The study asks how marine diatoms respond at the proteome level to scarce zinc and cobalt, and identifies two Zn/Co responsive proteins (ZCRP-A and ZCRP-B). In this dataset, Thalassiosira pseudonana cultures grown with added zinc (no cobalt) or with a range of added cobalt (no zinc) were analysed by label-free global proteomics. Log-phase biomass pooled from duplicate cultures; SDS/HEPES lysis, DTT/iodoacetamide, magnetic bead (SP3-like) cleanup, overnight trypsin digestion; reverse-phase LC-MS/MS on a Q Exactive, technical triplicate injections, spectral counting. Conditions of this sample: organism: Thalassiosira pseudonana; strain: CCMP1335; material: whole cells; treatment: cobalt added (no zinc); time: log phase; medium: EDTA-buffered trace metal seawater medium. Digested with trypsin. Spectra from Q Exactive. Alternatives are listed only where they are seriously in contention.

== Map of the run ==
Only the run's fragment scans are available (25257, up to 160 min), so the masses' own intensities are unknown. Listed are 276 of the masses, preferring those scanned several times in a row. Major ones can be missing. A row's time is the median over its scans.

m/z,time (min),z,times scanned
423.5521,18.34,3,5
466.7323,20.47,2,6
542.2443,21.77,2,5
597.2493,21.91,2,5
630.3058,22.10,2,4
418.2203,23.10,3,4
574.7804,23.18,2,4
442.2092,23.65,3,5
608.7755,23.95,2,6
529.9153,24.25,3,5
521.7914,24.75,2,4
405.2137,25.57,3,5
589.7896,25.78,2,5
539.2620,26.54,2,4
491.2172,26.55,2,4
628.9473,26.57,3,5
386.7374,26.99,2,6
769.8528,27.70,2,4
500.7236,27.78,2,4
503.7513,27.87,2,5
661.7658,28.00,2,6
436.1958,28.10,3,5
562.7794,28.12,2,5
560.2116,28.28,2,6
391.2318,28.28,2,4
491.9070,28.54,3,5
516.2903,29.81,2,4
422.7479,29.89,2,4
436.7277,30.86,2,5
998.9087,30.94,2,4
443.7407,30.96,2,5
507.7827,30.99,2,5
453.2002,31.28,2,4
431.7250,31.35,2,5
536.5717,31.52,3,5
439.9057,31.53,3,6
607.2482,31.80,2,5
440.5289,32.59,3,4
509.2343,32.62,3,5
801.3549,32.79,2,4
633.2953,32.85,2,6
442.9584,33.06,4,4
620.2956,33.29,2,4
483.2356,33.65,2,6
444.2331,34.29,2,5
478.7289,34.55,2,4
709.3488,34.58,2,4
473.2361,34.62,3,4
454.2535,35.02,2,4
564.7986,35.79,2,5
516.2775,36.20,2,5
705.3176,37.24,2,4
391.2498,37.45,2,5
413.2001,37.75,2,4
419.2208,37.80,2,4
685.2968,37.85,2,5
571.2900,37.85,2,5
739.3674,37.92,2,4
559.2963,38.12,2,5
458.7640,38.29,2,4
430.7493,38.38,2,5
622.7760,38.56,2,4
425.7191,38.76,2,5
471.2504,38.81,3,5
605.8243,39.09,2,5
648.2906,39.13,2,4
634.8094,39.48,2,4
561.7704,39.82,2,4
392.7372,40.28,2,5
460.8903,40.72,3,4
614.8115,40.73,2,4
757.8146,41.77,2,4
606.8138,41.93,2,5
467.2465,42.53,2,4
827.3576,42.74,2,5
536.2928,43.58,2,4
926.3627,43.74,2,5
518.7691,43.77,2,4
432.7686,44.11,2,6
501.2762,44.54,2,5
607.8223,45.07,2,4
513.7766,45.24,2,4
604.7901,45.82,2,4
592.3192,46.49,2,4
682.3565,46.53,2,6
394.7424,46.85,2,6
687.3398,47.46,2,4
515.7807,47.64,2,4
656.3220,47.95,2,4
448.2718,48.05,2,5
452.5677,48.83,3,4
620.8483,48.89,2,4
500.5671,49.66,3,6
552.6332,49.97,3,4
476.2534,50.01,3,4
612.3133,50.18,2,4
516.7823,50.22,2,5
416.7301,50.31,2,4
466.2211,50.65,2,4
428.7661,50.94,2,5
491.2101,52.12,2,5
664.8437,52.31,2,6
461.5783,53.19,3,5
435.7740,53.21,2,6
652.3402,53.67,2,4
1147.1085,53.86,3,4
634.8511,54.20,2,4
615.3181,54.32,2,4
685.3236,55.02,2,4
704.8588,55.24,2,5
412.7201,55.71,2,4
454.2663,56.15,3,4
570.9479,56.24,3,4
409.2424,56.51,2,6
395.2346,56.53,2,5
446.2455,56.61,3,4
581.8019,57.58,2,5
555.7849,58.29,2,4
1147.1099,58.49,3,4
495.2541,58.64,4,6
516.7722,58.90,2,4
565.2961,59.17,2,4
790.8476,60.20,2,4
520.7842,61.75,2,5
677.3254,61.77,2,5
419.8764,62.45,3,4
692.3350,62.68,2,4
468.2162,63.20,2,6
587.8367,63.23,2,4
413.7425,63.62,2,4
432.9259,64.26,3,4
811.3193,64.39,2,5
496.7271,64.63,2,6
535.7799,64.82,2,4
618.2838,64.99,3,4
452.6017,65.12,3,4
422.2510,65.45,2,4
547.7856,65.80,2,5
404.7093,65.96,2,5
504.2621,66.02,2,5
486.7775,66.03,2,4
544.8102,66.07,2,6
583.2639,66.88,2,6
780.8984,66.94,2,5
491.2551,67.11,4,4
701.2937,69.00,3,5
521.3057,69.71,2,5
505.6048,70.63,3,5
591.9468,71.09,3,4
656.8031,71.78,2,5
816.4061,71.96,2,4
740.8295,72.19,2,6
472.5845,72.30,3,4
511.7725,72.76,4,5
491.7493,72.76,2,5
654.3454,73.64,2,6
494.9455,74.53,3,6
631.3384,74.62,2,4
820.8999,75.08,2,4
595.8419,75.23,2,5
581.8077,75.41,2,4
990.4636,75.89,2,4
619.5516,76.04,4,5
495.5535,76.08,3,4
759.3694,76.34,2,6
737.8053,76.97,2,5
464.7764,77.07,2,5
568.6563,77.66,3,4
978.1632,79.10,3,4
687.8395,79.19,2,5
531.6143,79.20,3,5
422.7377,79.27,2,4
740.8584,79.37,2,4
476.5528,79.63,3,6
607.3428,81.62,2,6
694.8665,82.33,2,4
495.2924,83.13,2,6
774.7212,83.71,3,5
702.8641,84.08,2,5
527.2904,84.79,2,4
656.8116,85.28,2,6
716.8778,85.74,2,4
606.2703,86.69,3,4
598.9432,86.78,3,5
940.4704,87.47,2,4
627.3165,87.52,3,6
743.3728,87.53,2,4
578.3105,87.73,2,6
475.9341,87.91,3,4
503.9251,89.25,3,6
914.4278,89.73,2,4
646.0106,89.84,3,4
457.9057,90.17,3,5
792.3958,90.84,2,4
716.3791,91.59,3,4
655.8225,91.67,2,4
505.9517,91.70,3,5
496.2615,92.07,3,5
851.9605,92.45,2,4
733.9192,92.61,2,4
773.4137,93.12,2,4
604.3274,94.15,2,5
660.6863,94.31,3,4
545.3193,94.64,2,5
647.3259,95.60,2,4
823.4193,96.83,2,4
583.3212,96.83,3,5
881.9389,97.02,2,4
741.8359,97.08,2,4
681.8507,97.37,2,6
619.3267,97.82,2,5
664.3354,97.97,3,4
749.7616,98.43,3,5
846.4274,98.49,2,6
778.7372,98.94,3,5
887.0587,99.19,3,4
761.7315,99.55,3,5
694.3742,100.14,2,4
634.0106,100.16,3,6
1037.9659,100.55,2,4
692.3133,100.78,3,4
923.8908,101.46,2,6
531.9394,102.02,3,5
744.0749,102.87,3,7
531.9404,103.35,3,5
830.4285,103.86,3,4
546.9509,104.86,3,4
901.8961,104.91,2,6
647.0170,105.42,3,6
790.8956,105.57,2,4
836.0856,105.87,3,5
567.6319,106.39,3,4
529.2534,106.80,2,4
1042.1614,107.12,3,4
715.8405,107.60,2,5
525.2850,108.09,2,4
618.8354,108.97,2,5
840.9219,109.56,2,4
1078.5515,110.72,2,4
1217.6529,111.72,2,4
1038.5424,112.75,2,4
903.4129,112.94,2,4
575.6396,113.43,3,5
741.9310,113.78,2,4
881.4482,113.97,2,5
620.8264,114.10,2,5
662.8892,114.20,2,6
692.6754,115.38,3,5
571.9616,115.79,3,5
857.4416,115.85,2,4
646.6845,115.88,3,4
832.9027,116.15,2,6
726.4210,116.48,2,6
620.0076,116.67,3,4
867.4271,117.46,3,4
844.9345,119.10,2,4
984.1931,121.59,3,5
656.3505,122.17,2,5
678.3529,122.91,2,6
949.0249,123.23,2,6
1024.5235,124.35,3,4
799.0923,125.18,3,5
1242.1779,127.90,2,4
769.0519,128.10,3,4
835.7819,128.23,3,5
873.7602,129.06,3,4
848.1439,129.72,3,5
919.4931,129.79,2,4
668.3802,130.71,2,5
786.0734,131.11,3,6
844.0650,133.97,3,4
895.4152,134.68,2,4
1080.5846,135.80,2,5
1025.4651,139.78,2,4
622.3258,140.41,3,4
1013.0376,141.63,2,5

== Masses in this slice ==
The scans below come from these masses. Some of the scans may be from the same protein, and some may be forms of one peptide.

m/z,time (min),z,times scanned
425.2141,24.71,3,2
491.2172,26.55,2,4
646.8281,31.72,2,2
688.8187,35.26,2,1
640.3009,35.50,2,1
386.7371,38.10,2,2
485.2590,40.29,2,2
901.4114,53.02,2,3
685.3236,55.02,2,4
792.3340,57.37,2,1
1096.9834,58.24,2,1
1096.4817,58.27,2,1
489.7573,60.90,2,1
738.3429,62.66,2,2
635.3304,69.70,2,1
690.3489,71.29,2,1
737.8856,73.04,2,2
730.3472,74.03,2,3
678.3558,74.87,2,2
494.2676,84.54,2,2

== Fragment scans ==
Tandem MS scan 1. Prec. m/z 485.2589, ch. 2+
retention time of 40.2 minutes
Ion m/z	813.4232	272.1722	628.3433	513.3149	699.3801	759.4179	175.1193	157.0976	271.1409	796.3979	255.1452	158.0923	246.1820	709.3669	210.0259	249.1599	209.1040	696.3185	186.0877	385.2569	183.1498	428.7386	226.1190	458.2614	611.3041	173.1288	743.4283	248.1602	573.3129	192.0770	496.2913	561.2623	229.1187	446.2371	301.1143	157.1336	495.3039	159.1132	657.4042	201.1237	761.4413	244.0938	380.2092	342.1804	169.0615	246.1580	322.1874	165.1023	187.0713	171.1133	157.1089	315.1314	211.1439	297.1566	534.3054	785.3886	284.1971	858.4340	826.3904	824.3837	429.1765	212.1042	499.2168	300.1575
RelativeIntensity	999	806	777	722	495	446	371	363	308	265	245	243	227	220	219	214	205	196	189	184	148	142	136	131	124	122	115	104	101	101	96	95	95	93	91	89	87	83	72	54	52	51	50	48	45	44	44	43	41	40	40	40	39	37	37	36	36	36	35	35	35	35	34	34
Call: GVNAENPIR
Assignment confidence: 0.95
Lower-ranked matches: none found
Fragment annotation:
b2: 157.0976
y1-H2O: 157.1089
y1-NH3: 158.0923
y1: 175.1193
b3: 271.1409
int. NAE: 315.1314
b4: 342.1804
y3: 385.2569
int. NAEN: 429.1765
y5: 628.3433
y6: 699.3801
y7-NH3: 796.3979
y7: 813.4232

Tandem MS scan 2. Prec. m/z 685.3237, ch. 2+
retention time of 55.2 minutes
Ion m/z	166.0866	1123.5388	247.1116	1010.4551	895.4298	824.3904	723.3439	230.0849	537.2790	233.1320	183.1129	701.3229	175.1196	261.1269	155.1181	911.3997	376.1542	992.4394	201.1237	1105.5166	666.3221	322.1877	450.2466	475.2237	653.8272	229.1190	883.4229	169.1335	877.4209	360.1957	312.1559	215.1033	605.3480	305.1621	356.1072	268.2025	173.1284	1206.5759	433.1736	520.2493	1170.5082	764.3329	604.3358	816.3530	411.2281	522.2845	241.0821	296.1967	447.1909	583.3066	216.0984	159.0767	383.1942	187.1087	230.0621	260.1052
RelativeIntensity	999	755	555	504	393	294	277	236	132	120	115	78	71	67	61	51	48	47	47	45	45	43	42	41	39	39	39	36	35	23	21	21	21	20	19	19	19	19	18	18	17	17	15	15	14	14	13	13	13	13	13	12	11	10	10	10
Call: VM(ox)IDATGESQFR
Assignment confidence: 0.99
Lower-ranked matches: none found
Fragment annotation:
int. TG: 159.0767
y1: 175.1196
b2-CH4SO: 183.1129
int. ID-CO: 201.1237
int. SQ: 216.0984
int. ID: 229.1190
int. M(ox)I-CO: 233.1320
b2: 247.1116
int. M(ox)I: 261.1269
b3-CH4SO: 296.1967
y2-NH3: 305.1621
y2: 322.1877
b3: 360.1957
int. M(ox)ID: 376.1542
int. M(ox)IDA: 447.1909
y3: 450.2466
b4: 475.2237
y4-NH3: 520.2493
y4: 537.2790
b6-CH4SO: 583.3066
y5: 666.3221
y6: 723.3439
y7: 824.3904
y8-H2O: 877.4209
y8: 895.4298
y9-H2O: 992.4394
y9: 1010.4551
y10: 1123.5388
y11-CH4SO: 1206.5759

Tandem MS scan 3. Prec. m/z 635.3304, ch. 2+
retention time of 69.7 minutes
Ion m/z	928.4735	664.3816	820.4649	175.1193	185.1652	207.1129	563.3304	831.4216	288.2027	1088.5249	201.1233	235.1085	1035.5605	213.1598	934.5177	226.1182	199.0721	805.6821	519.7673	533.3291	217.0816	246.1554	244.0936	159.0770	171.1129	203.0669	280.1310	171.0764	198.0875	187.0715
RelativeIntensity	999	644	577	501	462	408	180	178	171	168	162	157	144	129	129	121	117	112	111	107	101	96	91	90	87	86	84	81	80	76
Call: YATNGVTGFIAR
Assignment confidence: 0.99
Lower-ranked matches: none found
Fragment annotation:
int. TG: 159.0770
y1: 175.1193
int. VT: 201.1233
a2: 207.1129
b2: 235.1085
y2: 246.1554
y5: 563.3304
y6: 664.3816
y8: 820.4649
y9: 934.5177
y10: 1035.5605

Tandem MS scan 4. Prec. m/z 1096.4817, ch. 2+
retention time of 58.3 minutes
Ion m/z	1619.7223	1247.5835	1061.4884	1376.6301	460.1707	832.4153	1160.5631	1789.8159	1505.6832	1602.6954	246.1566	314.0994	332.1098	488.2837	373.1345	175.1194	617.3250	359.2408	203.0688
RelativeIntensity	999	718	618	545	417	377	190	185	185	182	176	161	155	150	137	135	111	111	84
Call: DSEAGINEESVNDQSEELAR
Assignment confidence: 0.99
Lower-ranked matches: none found
Fragment annotation:
y1: 175.1194
b2: 203.0688
y2: 246.1566
b3-H2O: 314.0994
b3: 332.1098
y3: 359.2408
int. NEE: 373.1345
b5: 460.1707
y4: 488.2837
y5: 617.3250
y7: 832.4153
y9: 1061.4884
y10: 1160.5631
y11: 1247.5835
y12: 1376.6301
y13: 1505.6832
y14-NH3: 1602.6954
y14: 1619.7223
y16: 1789.8159

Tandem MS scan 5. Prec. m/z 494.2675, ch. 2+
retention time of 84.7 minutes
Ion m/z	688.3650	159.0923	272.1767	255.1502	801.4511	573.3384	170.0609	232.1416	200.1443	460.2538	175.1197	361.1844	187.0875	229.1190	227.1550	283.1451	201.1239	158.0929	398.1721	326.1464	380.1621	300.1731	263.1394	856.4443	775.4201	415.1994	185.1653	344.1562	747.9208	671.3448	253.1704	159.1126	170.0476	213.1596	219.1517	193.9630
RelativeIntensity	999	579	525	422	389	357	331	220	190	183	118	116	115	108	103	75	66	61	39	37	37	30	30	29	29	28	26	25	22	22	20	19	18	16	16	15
Call: WLDLVEGR
Assignment confidence: 0.99
Lower-ranked matches: none found
Fragment annotation:
y1-NH3: 158.0929
W immonium: 159.0923
y1: 175.1197
int. LV-CO: 185.1653
int. LD-CO: 201.1239
int. LV: 213.1596
int. LD: 229.1190
y2: 232.1416
a2: 272.1767
b2: 300.1731
y3-NH3: 344.1562
y3: 361.1844
b3: 415.1994
y4: 460.2538
y5: 573.3384
y6-NH3: 671.3448
y6: 688.3650
y7: 801.4511

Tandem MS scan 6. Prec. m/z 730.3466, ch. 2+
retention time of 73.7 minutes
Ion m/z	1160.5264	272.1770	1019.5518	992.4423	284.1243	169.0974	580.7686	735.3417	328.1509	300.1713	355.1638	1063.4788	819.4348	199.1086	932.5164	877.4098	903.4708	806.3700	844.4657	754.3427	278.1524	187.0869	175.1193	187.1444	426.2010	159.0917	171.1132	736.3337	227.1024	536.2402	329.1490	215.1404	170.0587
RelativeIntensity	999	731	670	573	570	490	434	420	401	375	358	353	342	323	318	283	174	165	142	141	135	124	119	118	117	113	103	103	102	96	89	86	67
Call: LWPADAAAQEEMK
Assignment confidence: 0.99
Lower-ranked matches: none found
Fragment annotation:
W immonium: 159.0917
int. PA: 169.0974
a2: 272.1770
y2: 278.1524
int. PAD: 284.1243
b2: 300.1713
int. AQE: 329.1490
int. PADA: 355.1638
int. PADAA: 426.2010
y4: 536.2402
y11^2: 580.7686
y6: 735.3417
y7: 806.3700
y8: 877.4098
y9: 992.4423
y10: 1063.4788
y11: 1160.5264

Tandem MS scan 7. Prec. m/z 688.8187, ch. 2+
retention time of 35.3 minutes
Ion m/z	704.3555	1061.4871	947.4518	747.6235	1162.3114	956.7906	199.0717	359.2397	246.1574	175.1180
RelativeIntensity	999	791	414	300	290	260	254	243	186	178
Against scan 4, this peptide measures about 815.33 Da lighter. The peaks in common include scan 4's y1, y2, y3 and y9.
Call: ESVNDQSEELAR
Assignment confidence: 0.99
Lower-ranked matches: none found
Fragment annotation:
y1: 175.1180
b2-H2O: 199.0717
y2: 246.1574
y3: 359.2397
y6: 704.3555
y8: 947.4518
y9: 1061.4871

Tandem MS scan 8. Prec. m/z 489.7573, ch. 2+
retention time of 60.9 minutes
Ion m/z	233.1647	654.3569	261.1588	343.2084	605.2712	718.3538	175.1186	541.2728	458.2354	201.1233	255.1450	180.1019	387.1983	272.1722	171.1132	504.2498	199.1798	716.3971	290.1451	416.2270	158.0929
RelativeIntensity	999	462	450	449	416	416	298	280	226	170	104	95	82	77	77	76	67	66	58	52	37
Call: FLIM(ox)DAPR
Assignment confidence: 0.99
Lower-ranked matches: none found
Fragment annotation:
y1-NH3: 158.0929
y1: 175.1186
a2: 233.1647
y2-NH3: 255.1450
b2: 261.1588
y2: 272.1722
y3: 343.2084
y7^2: 416.2270
y4: 458.2354
y5-CH4SO: 541.2728
y5: 605.2712
y6-CH4SO: 654.3569
y6: 718.3538

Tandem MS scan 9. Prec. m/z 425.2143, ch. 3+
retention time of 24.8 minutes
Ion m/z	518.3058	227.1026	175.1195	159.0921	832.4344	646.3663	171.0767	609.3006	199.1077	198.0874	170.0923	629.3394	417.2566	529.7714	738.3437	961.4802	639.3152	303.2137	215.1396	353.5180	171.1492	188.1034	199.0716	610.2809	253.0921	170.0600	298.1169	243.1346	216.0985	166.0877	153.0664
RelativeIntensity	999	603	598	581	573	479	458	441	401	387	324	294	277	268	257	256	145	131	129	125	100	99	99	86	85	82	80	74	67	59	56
Call: QSPEWQTNKR
Assignment confidence: 0.99
Lower-ranked matches: none found
Fragment annotation:
W immonium: 159.0921
y1: 175.1195
a2: 188.1034
b2-H2O: 198.0874
b2-NH3: 199.0716
int. PE-CO: 199.1077
b2: 216.0985
int. PE: 227.1026
y2: 303.2137
y8^3: 353.5180
y3: 417.2566
y4: 518.3058
y8^2: 529.7714
y5-NH3: 629.3394
y5: 646.3663
y6: 832.4344
y7: 961.4802

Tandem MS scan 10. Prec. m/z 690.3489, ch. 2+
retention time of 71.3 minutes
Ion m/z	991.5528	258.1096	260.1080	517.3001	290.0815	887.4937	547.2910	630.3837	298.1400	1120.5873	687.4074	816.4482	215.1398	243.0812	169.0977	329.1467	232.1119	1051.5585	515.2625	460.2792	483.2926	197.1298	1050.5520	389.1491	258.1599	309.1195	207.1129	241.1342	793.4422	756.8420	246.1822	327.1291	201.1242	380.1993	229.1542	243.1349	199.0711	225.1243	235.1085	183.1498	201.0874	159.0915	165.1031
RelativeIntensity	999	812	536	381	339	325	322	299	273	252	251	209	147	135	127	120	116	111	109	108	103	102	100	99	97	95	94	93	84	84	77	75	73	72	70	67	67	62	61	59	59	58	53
Call: VC(cam)EPTYLGAELK
Assignment confidence: 0.99
Lower-ranked matches: none found
Fragment annotation:
a2: 232.1119
int. GAE: 258.1096
b2: 260.1080
b3: 389.1491
y4: 460.2792
y5: 517.3001
y6: 630.3837
y7: 793.4422
y9: 991.5528
y10: 1120.5873

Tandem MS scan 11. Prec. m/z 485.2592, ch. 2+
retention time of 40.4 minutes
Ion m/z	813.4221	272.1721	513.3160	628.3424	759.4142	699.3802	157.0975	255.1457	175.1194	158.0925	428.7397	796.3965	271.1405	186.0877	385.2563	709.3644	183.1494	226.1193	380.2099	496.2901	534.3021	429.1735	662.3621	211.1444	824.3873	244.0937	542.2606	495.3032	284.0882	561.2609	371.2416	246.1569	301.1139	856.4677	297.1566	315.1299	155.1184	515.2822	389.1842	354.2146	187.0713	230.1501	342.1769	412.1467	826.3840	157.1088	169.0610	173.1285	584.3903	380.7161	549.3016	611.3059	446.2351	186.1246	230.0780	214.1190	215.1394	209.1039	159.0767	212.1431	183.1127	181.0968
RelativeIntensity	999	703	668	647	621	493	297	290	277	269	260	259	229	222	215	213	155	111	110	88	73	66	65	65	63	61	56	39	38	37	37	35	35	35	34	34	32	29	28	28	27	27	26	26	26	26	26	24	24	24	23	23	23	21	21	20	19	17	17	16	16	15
Same precursor as scan 1 and at about the same time. Recurring here: that scan's b2, b3, b4, y1, y3, y5, y6 and y7.
Call: GVNAENPIR
Assignment confidence: 0.95
Lower-ranked matches: none found
Fragment annotation:
b2: 157.0975
y1-H2O: 157.1088
y1-NH3: 158.0925
y1: 175.1194
int. PI-CO: 183.1494
int. NA: 186.0877
int. VN-CO: 186.1246
int. PI: 211.1444
int. VN: 214.1190
int. EN: 244.0937
b3: 271.1405
int. NAE: 315.1299
b4: 342.1769
y3: 385.2563
int. NAEN: 429.1735
y5: 628.3424
y6: 699.3802
y7-NH3: 796.3965
y7: 813.4221

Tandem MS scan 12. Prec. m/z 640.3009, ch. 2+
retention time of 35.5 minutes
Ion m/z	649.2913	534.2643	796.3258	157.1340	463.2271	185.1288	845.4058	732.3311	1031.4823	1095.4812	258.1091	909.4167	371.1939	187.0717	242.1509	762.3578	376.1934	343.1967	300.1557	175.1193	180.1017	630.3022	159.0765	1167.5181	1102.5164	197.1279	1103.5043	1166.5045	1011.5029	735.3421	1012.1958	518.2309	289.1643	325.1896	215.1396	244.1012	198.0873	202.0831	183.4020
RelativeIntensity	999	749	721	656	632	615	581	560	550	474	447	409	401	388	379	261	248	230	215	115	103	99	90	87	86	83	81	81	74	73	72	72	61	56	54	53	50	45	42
Call: GTMIDDIASSNR
Assignment confidence: 0.80
Lower-ranked matches: none found
Fragment annotation:
b2: 159.0765
y1: 175.1193
y2: 289.1643
y3: 376.1934
y4: 463.2271
b5: 518.2309
y5: 534.2643

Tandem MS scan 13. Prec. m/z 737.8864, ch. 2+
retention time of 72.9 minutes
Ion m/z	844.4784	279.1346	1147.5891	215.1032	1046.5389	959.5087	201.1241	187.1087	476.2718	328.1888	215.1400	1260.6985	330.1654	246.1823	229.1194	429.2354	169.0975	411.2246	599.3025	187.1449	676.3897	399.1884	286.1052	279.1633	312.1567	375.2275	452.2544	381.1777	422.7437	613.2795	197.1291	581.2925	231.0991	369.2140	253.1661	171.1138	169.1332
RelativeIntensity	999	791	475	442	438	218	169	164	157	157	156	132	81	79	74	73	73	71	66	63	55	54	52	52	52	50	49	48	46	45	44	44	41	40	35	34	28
Call: VDLTSDPASLTEVK
Assignment confidence: 0.99
Lower-ranked matches: none found
Fragment annotation:
int. PA: 169.0975
a2: 187.1087
int. LT-CO: 187.1449
int. LT-H2O: 197.1291
int. SL: 201.1241
b2: 215.1032
int. LT: 215.1400
int. DL: 229.1194
int. TE: 231.0991
y2: 246.1823
int. DLT-H2O: 312.1567
b3: 328.1888
int. DLT: 330.1654
int. PASL: 369.2140
y3: 375.2275
b4-H2O: 411.2246
y8^2: 422.7437
b4: 429.2354
y4: 476.2718
int. PASLTE: 599.3025
b6-H2O: 613.2795
y6: 676.3897
y8: 844.4784
y9: 959.5087
y10: 1046.5389
y11: 1147.5891

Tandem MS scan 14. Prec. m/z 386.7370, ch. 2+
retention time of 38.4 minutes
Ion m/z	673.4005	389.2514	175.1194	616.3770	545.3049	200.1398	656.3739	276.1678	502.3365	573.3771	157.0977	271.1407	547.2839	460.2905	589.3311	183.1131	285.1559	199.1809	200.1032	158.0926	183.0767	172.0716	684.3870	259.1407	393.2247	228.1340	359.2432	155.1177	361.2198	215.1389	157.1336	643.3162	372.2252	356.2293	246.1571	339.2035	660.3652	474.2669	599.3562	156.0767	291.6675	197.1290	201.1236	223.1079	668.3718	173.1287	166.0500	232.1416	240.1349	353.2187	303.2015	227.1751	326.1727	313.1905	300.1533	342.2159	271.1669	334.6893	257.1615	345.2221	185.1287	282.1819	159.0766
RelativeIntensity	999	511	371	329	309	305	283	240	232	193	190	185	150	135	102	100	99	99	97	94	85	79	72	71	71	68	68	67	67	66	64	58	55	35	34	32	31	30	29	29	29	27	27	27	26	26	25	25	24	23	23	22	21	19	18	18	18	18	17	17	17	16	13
Call: VGNLITR
Assignment confidence: 0.99
Lower-ranked matches: none found
Fragment annotation:
b2: 157.0977
y1-NH3: 158.0926
int. GN: 172.0716
y1: 175.1194
int. IT-H2O: 197.1290
int. LI-CO: 199.1809
int. NL-CO: 200.1398
int. IT: 215.1389
int. LI: 227.1751
int. NL: 228.1340
y2-NH3: 259.1407
b3: 271.1407
y2: 276.1678
int. GNL: 285.1559
y3-NH3: 372.2252
y3: 389.2514
y4: 502.3365
y5-NH3: 599.3562
y5: 616.3770
y6-NH3: 656.3739
y6: 673.4005

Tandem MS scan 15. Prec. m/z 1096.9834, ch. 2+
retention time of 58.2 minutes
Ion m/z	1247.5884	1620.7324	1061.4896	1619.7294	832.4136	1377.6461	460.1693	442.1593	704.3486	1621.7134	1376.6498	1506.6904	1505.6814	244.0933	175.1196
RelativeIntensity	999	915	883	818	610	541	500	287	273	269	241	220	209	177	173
Call: DSEAGINEESVNDQSEELAR selected as M+1
Assignment confidence: 0.90
Lower-ranked matches: none found
Fragment annotation:
y1: 175.1196
int. NE: 244.0933
b5-H2O: 442.1593
b5: 460.1693
y6: 704.3486
y7: 832.4136
y9: 1061.4896
y11: 1247.5884
y12: 1376.6498
y12+i: 1377.6461
y13: 1505.6814
y13+i: 1506.6904
y14: 1619.7294
y14+i: 1620.7324

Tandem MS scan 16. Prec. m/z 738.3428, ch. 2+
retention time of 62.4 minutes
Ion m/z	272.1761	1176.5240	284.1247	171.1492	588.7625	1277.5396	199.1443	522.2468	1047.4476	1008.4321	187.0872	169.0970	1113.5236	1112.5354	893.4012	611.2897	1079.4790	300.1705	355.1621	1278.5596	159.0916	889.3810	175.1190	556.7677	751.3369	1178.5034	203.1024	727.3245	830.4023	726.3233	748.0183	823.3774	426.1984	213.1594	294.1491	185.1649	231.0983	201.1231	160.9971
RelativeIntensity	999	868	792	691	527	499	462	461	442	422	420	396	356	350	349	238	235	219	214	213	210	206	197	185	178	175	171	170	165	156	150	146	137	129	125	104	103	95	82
Relative to scan 6, this peptide measures about 15.99 Da heavier. The peaks in common include that scan's b2. Moved by the same mass: that scan's y2 to 294.1491, y6 to 751.3369, y8 to 893.4012, y9 to 1008.4321, y10 to 1079.4790.
Call: LWPADAAAQEEM(ox)K
Assignment confidence: 0.99
Lower-ranked matches: none found
Fragment annotation:
W immonium: 159.0916
a2: 272.1761
int. PAD: 284.1247
y2: 294.1491
b2: 300.1705
int. PADA: 355.1621
int. PADAA: 426.1984
y11-CH4SO^2: 556.7677
y11^2: 588.7625
y6: 751.3369
y8: 893.4012
y9: 1008.4321
y10: 1079.4790
y11: 1176.5240

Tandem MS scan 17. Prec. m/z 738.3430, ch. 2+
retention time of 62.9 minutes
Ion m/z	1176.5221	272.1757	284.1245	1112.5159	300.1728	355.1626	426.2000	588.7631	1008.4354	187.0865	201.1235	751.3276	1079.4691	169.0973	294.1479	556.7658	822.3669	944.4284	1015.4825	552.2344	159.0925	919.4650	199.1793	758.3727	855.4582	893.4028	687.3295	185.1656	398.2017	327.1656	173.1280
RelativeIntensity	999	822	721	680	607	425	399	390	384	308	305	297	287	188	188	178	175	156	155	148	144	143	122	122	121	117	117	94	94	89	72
The same precursor as scan 16. Recurring here: scan 16's b2, y2, y6, y8, y9, y10, y11 and y11^2.
Call: LWPADAAAQEEM(ox)K
Assignment confidence: 0.99
Lower-ranked matches: none found
Fragment annotation:
W immonium: 159.0925
int. PA: 169.0973
a2: 272.1757
int. PAD: 284.1245
y2: 294.1479
b2: 300.1728
int. PADA: 355.1626
int. PADAA: 426.2000
y4: 552.2344
y11-CH4SO^2: 556.7658
y11^2: 588.7631
y6-CH4SO: 687.3295
y6: 751.3276
y7-CH4SO: 758.3727
y7: 822.3669
y8: 893.4028
y9-CH4SO: 944.4284
y9: 1008.4354
y10: 1079.4691
y11-CH4SO: 1112.5159
y11: 1176.5221

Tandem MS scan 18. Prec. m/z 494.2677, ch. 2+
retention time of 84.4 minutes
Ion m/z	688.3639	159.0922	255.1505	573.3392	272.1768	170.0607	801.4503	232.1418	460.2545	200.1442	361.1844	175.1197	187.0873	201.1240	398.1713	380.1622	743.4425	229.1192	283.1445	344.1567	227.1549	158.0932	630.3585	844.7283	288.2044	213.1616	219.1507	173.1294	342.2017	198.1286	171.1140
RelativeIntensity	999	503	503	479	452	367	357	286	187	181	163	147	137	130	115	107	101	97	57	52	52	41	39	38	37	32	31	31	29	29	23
The same precursor as scan 5 and at about the same time. Shared peaks include scan 5's y1, y2, y3, y4, y5, y6 and y7.
Call: WLDLVEGR
Assignment confidence: 0.99
Lower-ranked matches: none found
Fragment annotation:
y1-NH3: 158.0932
W immonium: 159.0922
y1: 175.1197
int. LD-CO: 201.1240
int. LV: 213.1616
int. LD: 229.1192
y2: 232.1418
a2: 272.1768
int. LDL: 342.2017
y3-NH3: 344.1567
y3: 361.1844
y4: 460.2545
y5: 573.3392
y6: 688.3639
y7: 801.4503

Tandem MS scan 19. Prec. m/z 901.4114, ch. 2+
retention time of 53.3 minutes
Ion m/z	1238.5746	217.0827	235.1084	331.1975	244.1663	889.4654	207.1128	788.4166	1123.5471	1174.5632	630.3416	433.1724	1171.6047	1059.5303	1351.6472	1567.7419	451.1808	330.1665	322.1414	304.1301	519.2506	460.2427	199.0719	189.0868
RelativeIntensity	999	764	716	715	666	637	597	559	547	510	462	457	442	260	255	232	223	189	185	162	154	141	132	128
Call: YASELDSM(ox)TGTGIESPK
Assignment confidence: 0.99
Lower-ranked matches: none found
Fragment annotation:
int. SE-CO: 189.0868
int. SE-H2O: 199.0719
a2: 207.1128
int. SE: 217.0827
b2: 235.1084
y2: 244.1663
b3-H2O: 304.1301
b3: 322.1414
int. SEL: 330.1665
y3: 331.1975
b4-H2O: 433.1724
b4: 451.1808
y4: 460.2427
y6: 630.3416
y8: 788.4166
y9: 889.4654
y11-CH4SO: 1059.5303
y11: 1123.5471
y12-CH4SO: 1174.5632
y12: 1238.5746
y13: 1351.6472
y15: 1567.7419

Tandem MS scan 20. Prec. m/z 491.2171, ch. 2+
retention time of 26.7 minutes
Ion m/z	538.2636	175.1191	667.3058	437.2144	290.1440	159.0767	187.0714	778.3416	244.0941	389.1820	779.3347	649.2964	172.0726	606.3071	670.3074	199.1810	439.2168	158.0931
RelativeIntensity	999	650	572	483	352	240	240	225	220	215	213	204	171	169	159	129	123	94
Call: ADQETFDR
Assignment confidence: 0.99
Lower-ranked matches: none found
Fragment annotation:
y1-NH3: 158.0931
a2: 159.0767
y1: 175.1191
b2: 187.0714
int. DQ: 244.0941
y2: 290.1440
y6-H2O^2: 389.1820
y3: 437.2144
y4: 538.2636
y5-H2O: 649.2964
y5: 667.3058
y6-NH3: 778.3416

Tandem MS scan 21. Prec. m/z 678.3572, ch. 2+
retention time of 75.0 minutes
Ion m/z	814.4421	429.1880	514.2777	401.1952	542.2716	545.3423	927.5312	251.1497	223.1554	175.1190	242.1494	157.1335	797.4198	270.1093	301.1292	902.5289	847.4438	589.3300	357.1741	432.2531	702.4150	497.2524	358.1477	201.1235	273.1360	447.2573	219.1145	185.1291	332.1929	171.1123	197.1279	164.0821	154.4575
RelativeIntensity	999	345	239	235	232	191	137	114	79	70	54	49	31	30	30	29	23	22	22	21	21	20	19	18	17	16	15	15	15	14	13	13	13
Call: AGYHLPGDISLGR
Assignment confidence: 0.90
Lower-ranked matches: none found
Fragment annotation:
int. LG: 171.1123
y1: 175.1190
int. IS: 201.1235
int. HL-CO: 223.1554
int. HL: 251.1497
int. PGD: 270.1093
int. YH-CO: 273.1360
int. YH: 301.1292
a4: 401.1952
b4: 429.1880
y4: 432.2531
a5: 514.2777
b5: 542.2716
y5: 545.3423
y8-NH3: 797.4198
y8: 814.4421
y9: 927.5312

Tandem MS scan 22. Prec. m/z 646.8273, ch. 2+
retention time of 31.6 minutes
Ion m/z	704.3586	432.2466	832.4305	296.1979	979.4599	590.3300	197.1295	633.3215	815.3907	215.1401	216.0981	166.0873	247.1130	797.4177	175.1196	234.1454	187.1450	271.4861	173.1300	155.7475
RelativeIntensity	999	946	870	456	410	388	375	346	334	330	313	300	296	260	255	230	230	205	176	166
Call: ITVM(ox)QASNPTSK
Assignment confidence: 0.99
Lower-ranked matches: none found
Fragment annotation:
a2: 187.1450
b2-H2O: 197.1295
b2: 215.1401
y2: 234.1454
int. VM(ox): 247.1130
b3-H2O: 296.1979
y4: 432.2466
y6: 633.3215
y7: 704.3586
b8-CH4SO: 797.4177
y8-NH3: 815.3907
y9: 979.4599

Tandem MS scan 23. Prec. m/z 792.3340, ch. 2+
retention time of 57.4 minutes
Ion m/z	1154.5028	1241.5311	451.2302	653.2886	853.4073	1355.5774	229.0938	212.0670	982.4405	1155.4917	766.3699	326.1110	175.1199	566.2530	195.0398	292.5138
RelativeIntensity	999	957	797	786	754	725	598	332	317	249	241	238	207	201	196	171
Call: NNNSGDESLSDFER
Assignment confidence: 0.99
Lower-ranked matches: none found
Fragment annotation:
y1: 175.1199
b2-NH3: 212.0670
b2: 229.0938
b3-NH3: 326.1110
y3: 451.2302
y4: 566.2530
y5: 653.2886
y6: 766.3699
y7: 853.4073
y8: 982.4405
y10: 1154.5028
y11: 1241.5311
y12: 1355.5774

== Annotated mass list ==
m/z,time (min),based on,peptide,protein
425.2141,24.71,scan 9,QSPEWQTNKR,Lhcf6
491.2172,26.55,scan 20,ADQETFDR,Lhcf6
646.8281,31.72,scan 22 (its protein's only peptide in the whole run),ITVM(ox)QASNPTSK,protein-disulfide reductase (B8LCI0) (rests on one peptide)
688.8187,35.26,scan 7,ESVNDQSEELAR,Transmembrane protein (B8BTE4)
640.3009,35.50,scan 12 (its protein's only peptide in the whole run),GTMIDDIASSNR (uncertain),"ARM repeat-containing protein (A0AAD3HBW2), if the peptide is right (rests on one peptide)"
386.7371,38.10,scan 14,VGNLITR,Lhcf6
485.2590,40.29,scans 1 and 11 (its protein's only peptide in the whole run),GVNAENPIR,Large ribosomal subunit protein mL49 (B5YMK6) (rests on one peptide)
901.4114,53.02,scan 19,YASELDSM(ox)TGTGIESPK,Uncharacterized protein (B8C770)
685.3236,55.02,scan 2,VM(ox)IDATGESQFR,Lhcf6
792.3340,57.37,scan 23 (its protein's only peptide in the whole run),NNNSGDESLSDFER,Prolyl 4-hydroxylase alpha subunit domain-containing protein (B8BVG2) (rests on one peptide)
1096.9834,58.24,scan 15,DSEAGINEESVNDQSEELAR selected as M+1,Transmembrane protein (B8BTE4)
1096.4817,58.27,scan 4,DSEAGINEESVNDQSEELAR,Transmembrane protein (B8BTE4)
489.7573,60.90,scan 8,FLIM(ox)DAPR,Uncharacterized protein (B8CG64)
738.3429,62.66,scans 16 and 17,LWPADAAAQEEM(ox)K,Uncharacterized protein (B8C770)
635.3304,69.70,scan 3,YATNGVTGFIAR,aspartyl aminopeptidase (B8BYU3)
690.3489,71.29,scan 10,VC(cam)EPTYLGAELK,Uncharacterized protein (B8CG64)
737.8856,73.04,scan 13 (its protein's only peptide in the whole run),VDLTSDPASLTEVK,Transmembrane 9 superfamily member (B8C415) (rests on one peptide)
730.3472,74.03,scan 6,LWPADAAAQEEMK,Uncharacterized protein (B8C770)
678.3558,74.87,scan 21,AGYHLPGDISLGR,Lhcf6
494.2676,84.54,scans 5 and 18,WLDLVEGR,Uncharacterized protein (B8CG64)

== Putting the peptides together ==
- Scans 2, 9, 14, 20 and 21: 5 peptides of Fucoxanthin chlorophyll a/c protein 6 (Lhcf6, B8BX92, Thalassiosira pseudonana). These scans cover residues 54-61, 78-97, 134-145 and 159-168 of its 201 residues.
- Scans 4, 7 and 15: 2 peptides of Transmembrane protein (THAPSDRAFT_2107, B8BTE4, Thalassiosira pseudonana). These scans cover residues 247-266 of its 430 residues.
- Scans 5, 8, 10 and 18: 3 peptides of Uncharacterized protein (THAPSDRAFT_38780, B8CG64, Thalassiosira pseudonana). These scans cover residues 17-24, 46-57 and 82-89 of its 172 residues.
- Scans 6, 16, 17 and 19: 2 peptides of Uncharacterized protein (THAPSDRAFT_23808, B8C770, Thalassiosira pseudonana). These scans cover residues 30-46 and 148-160 of its 194 residues.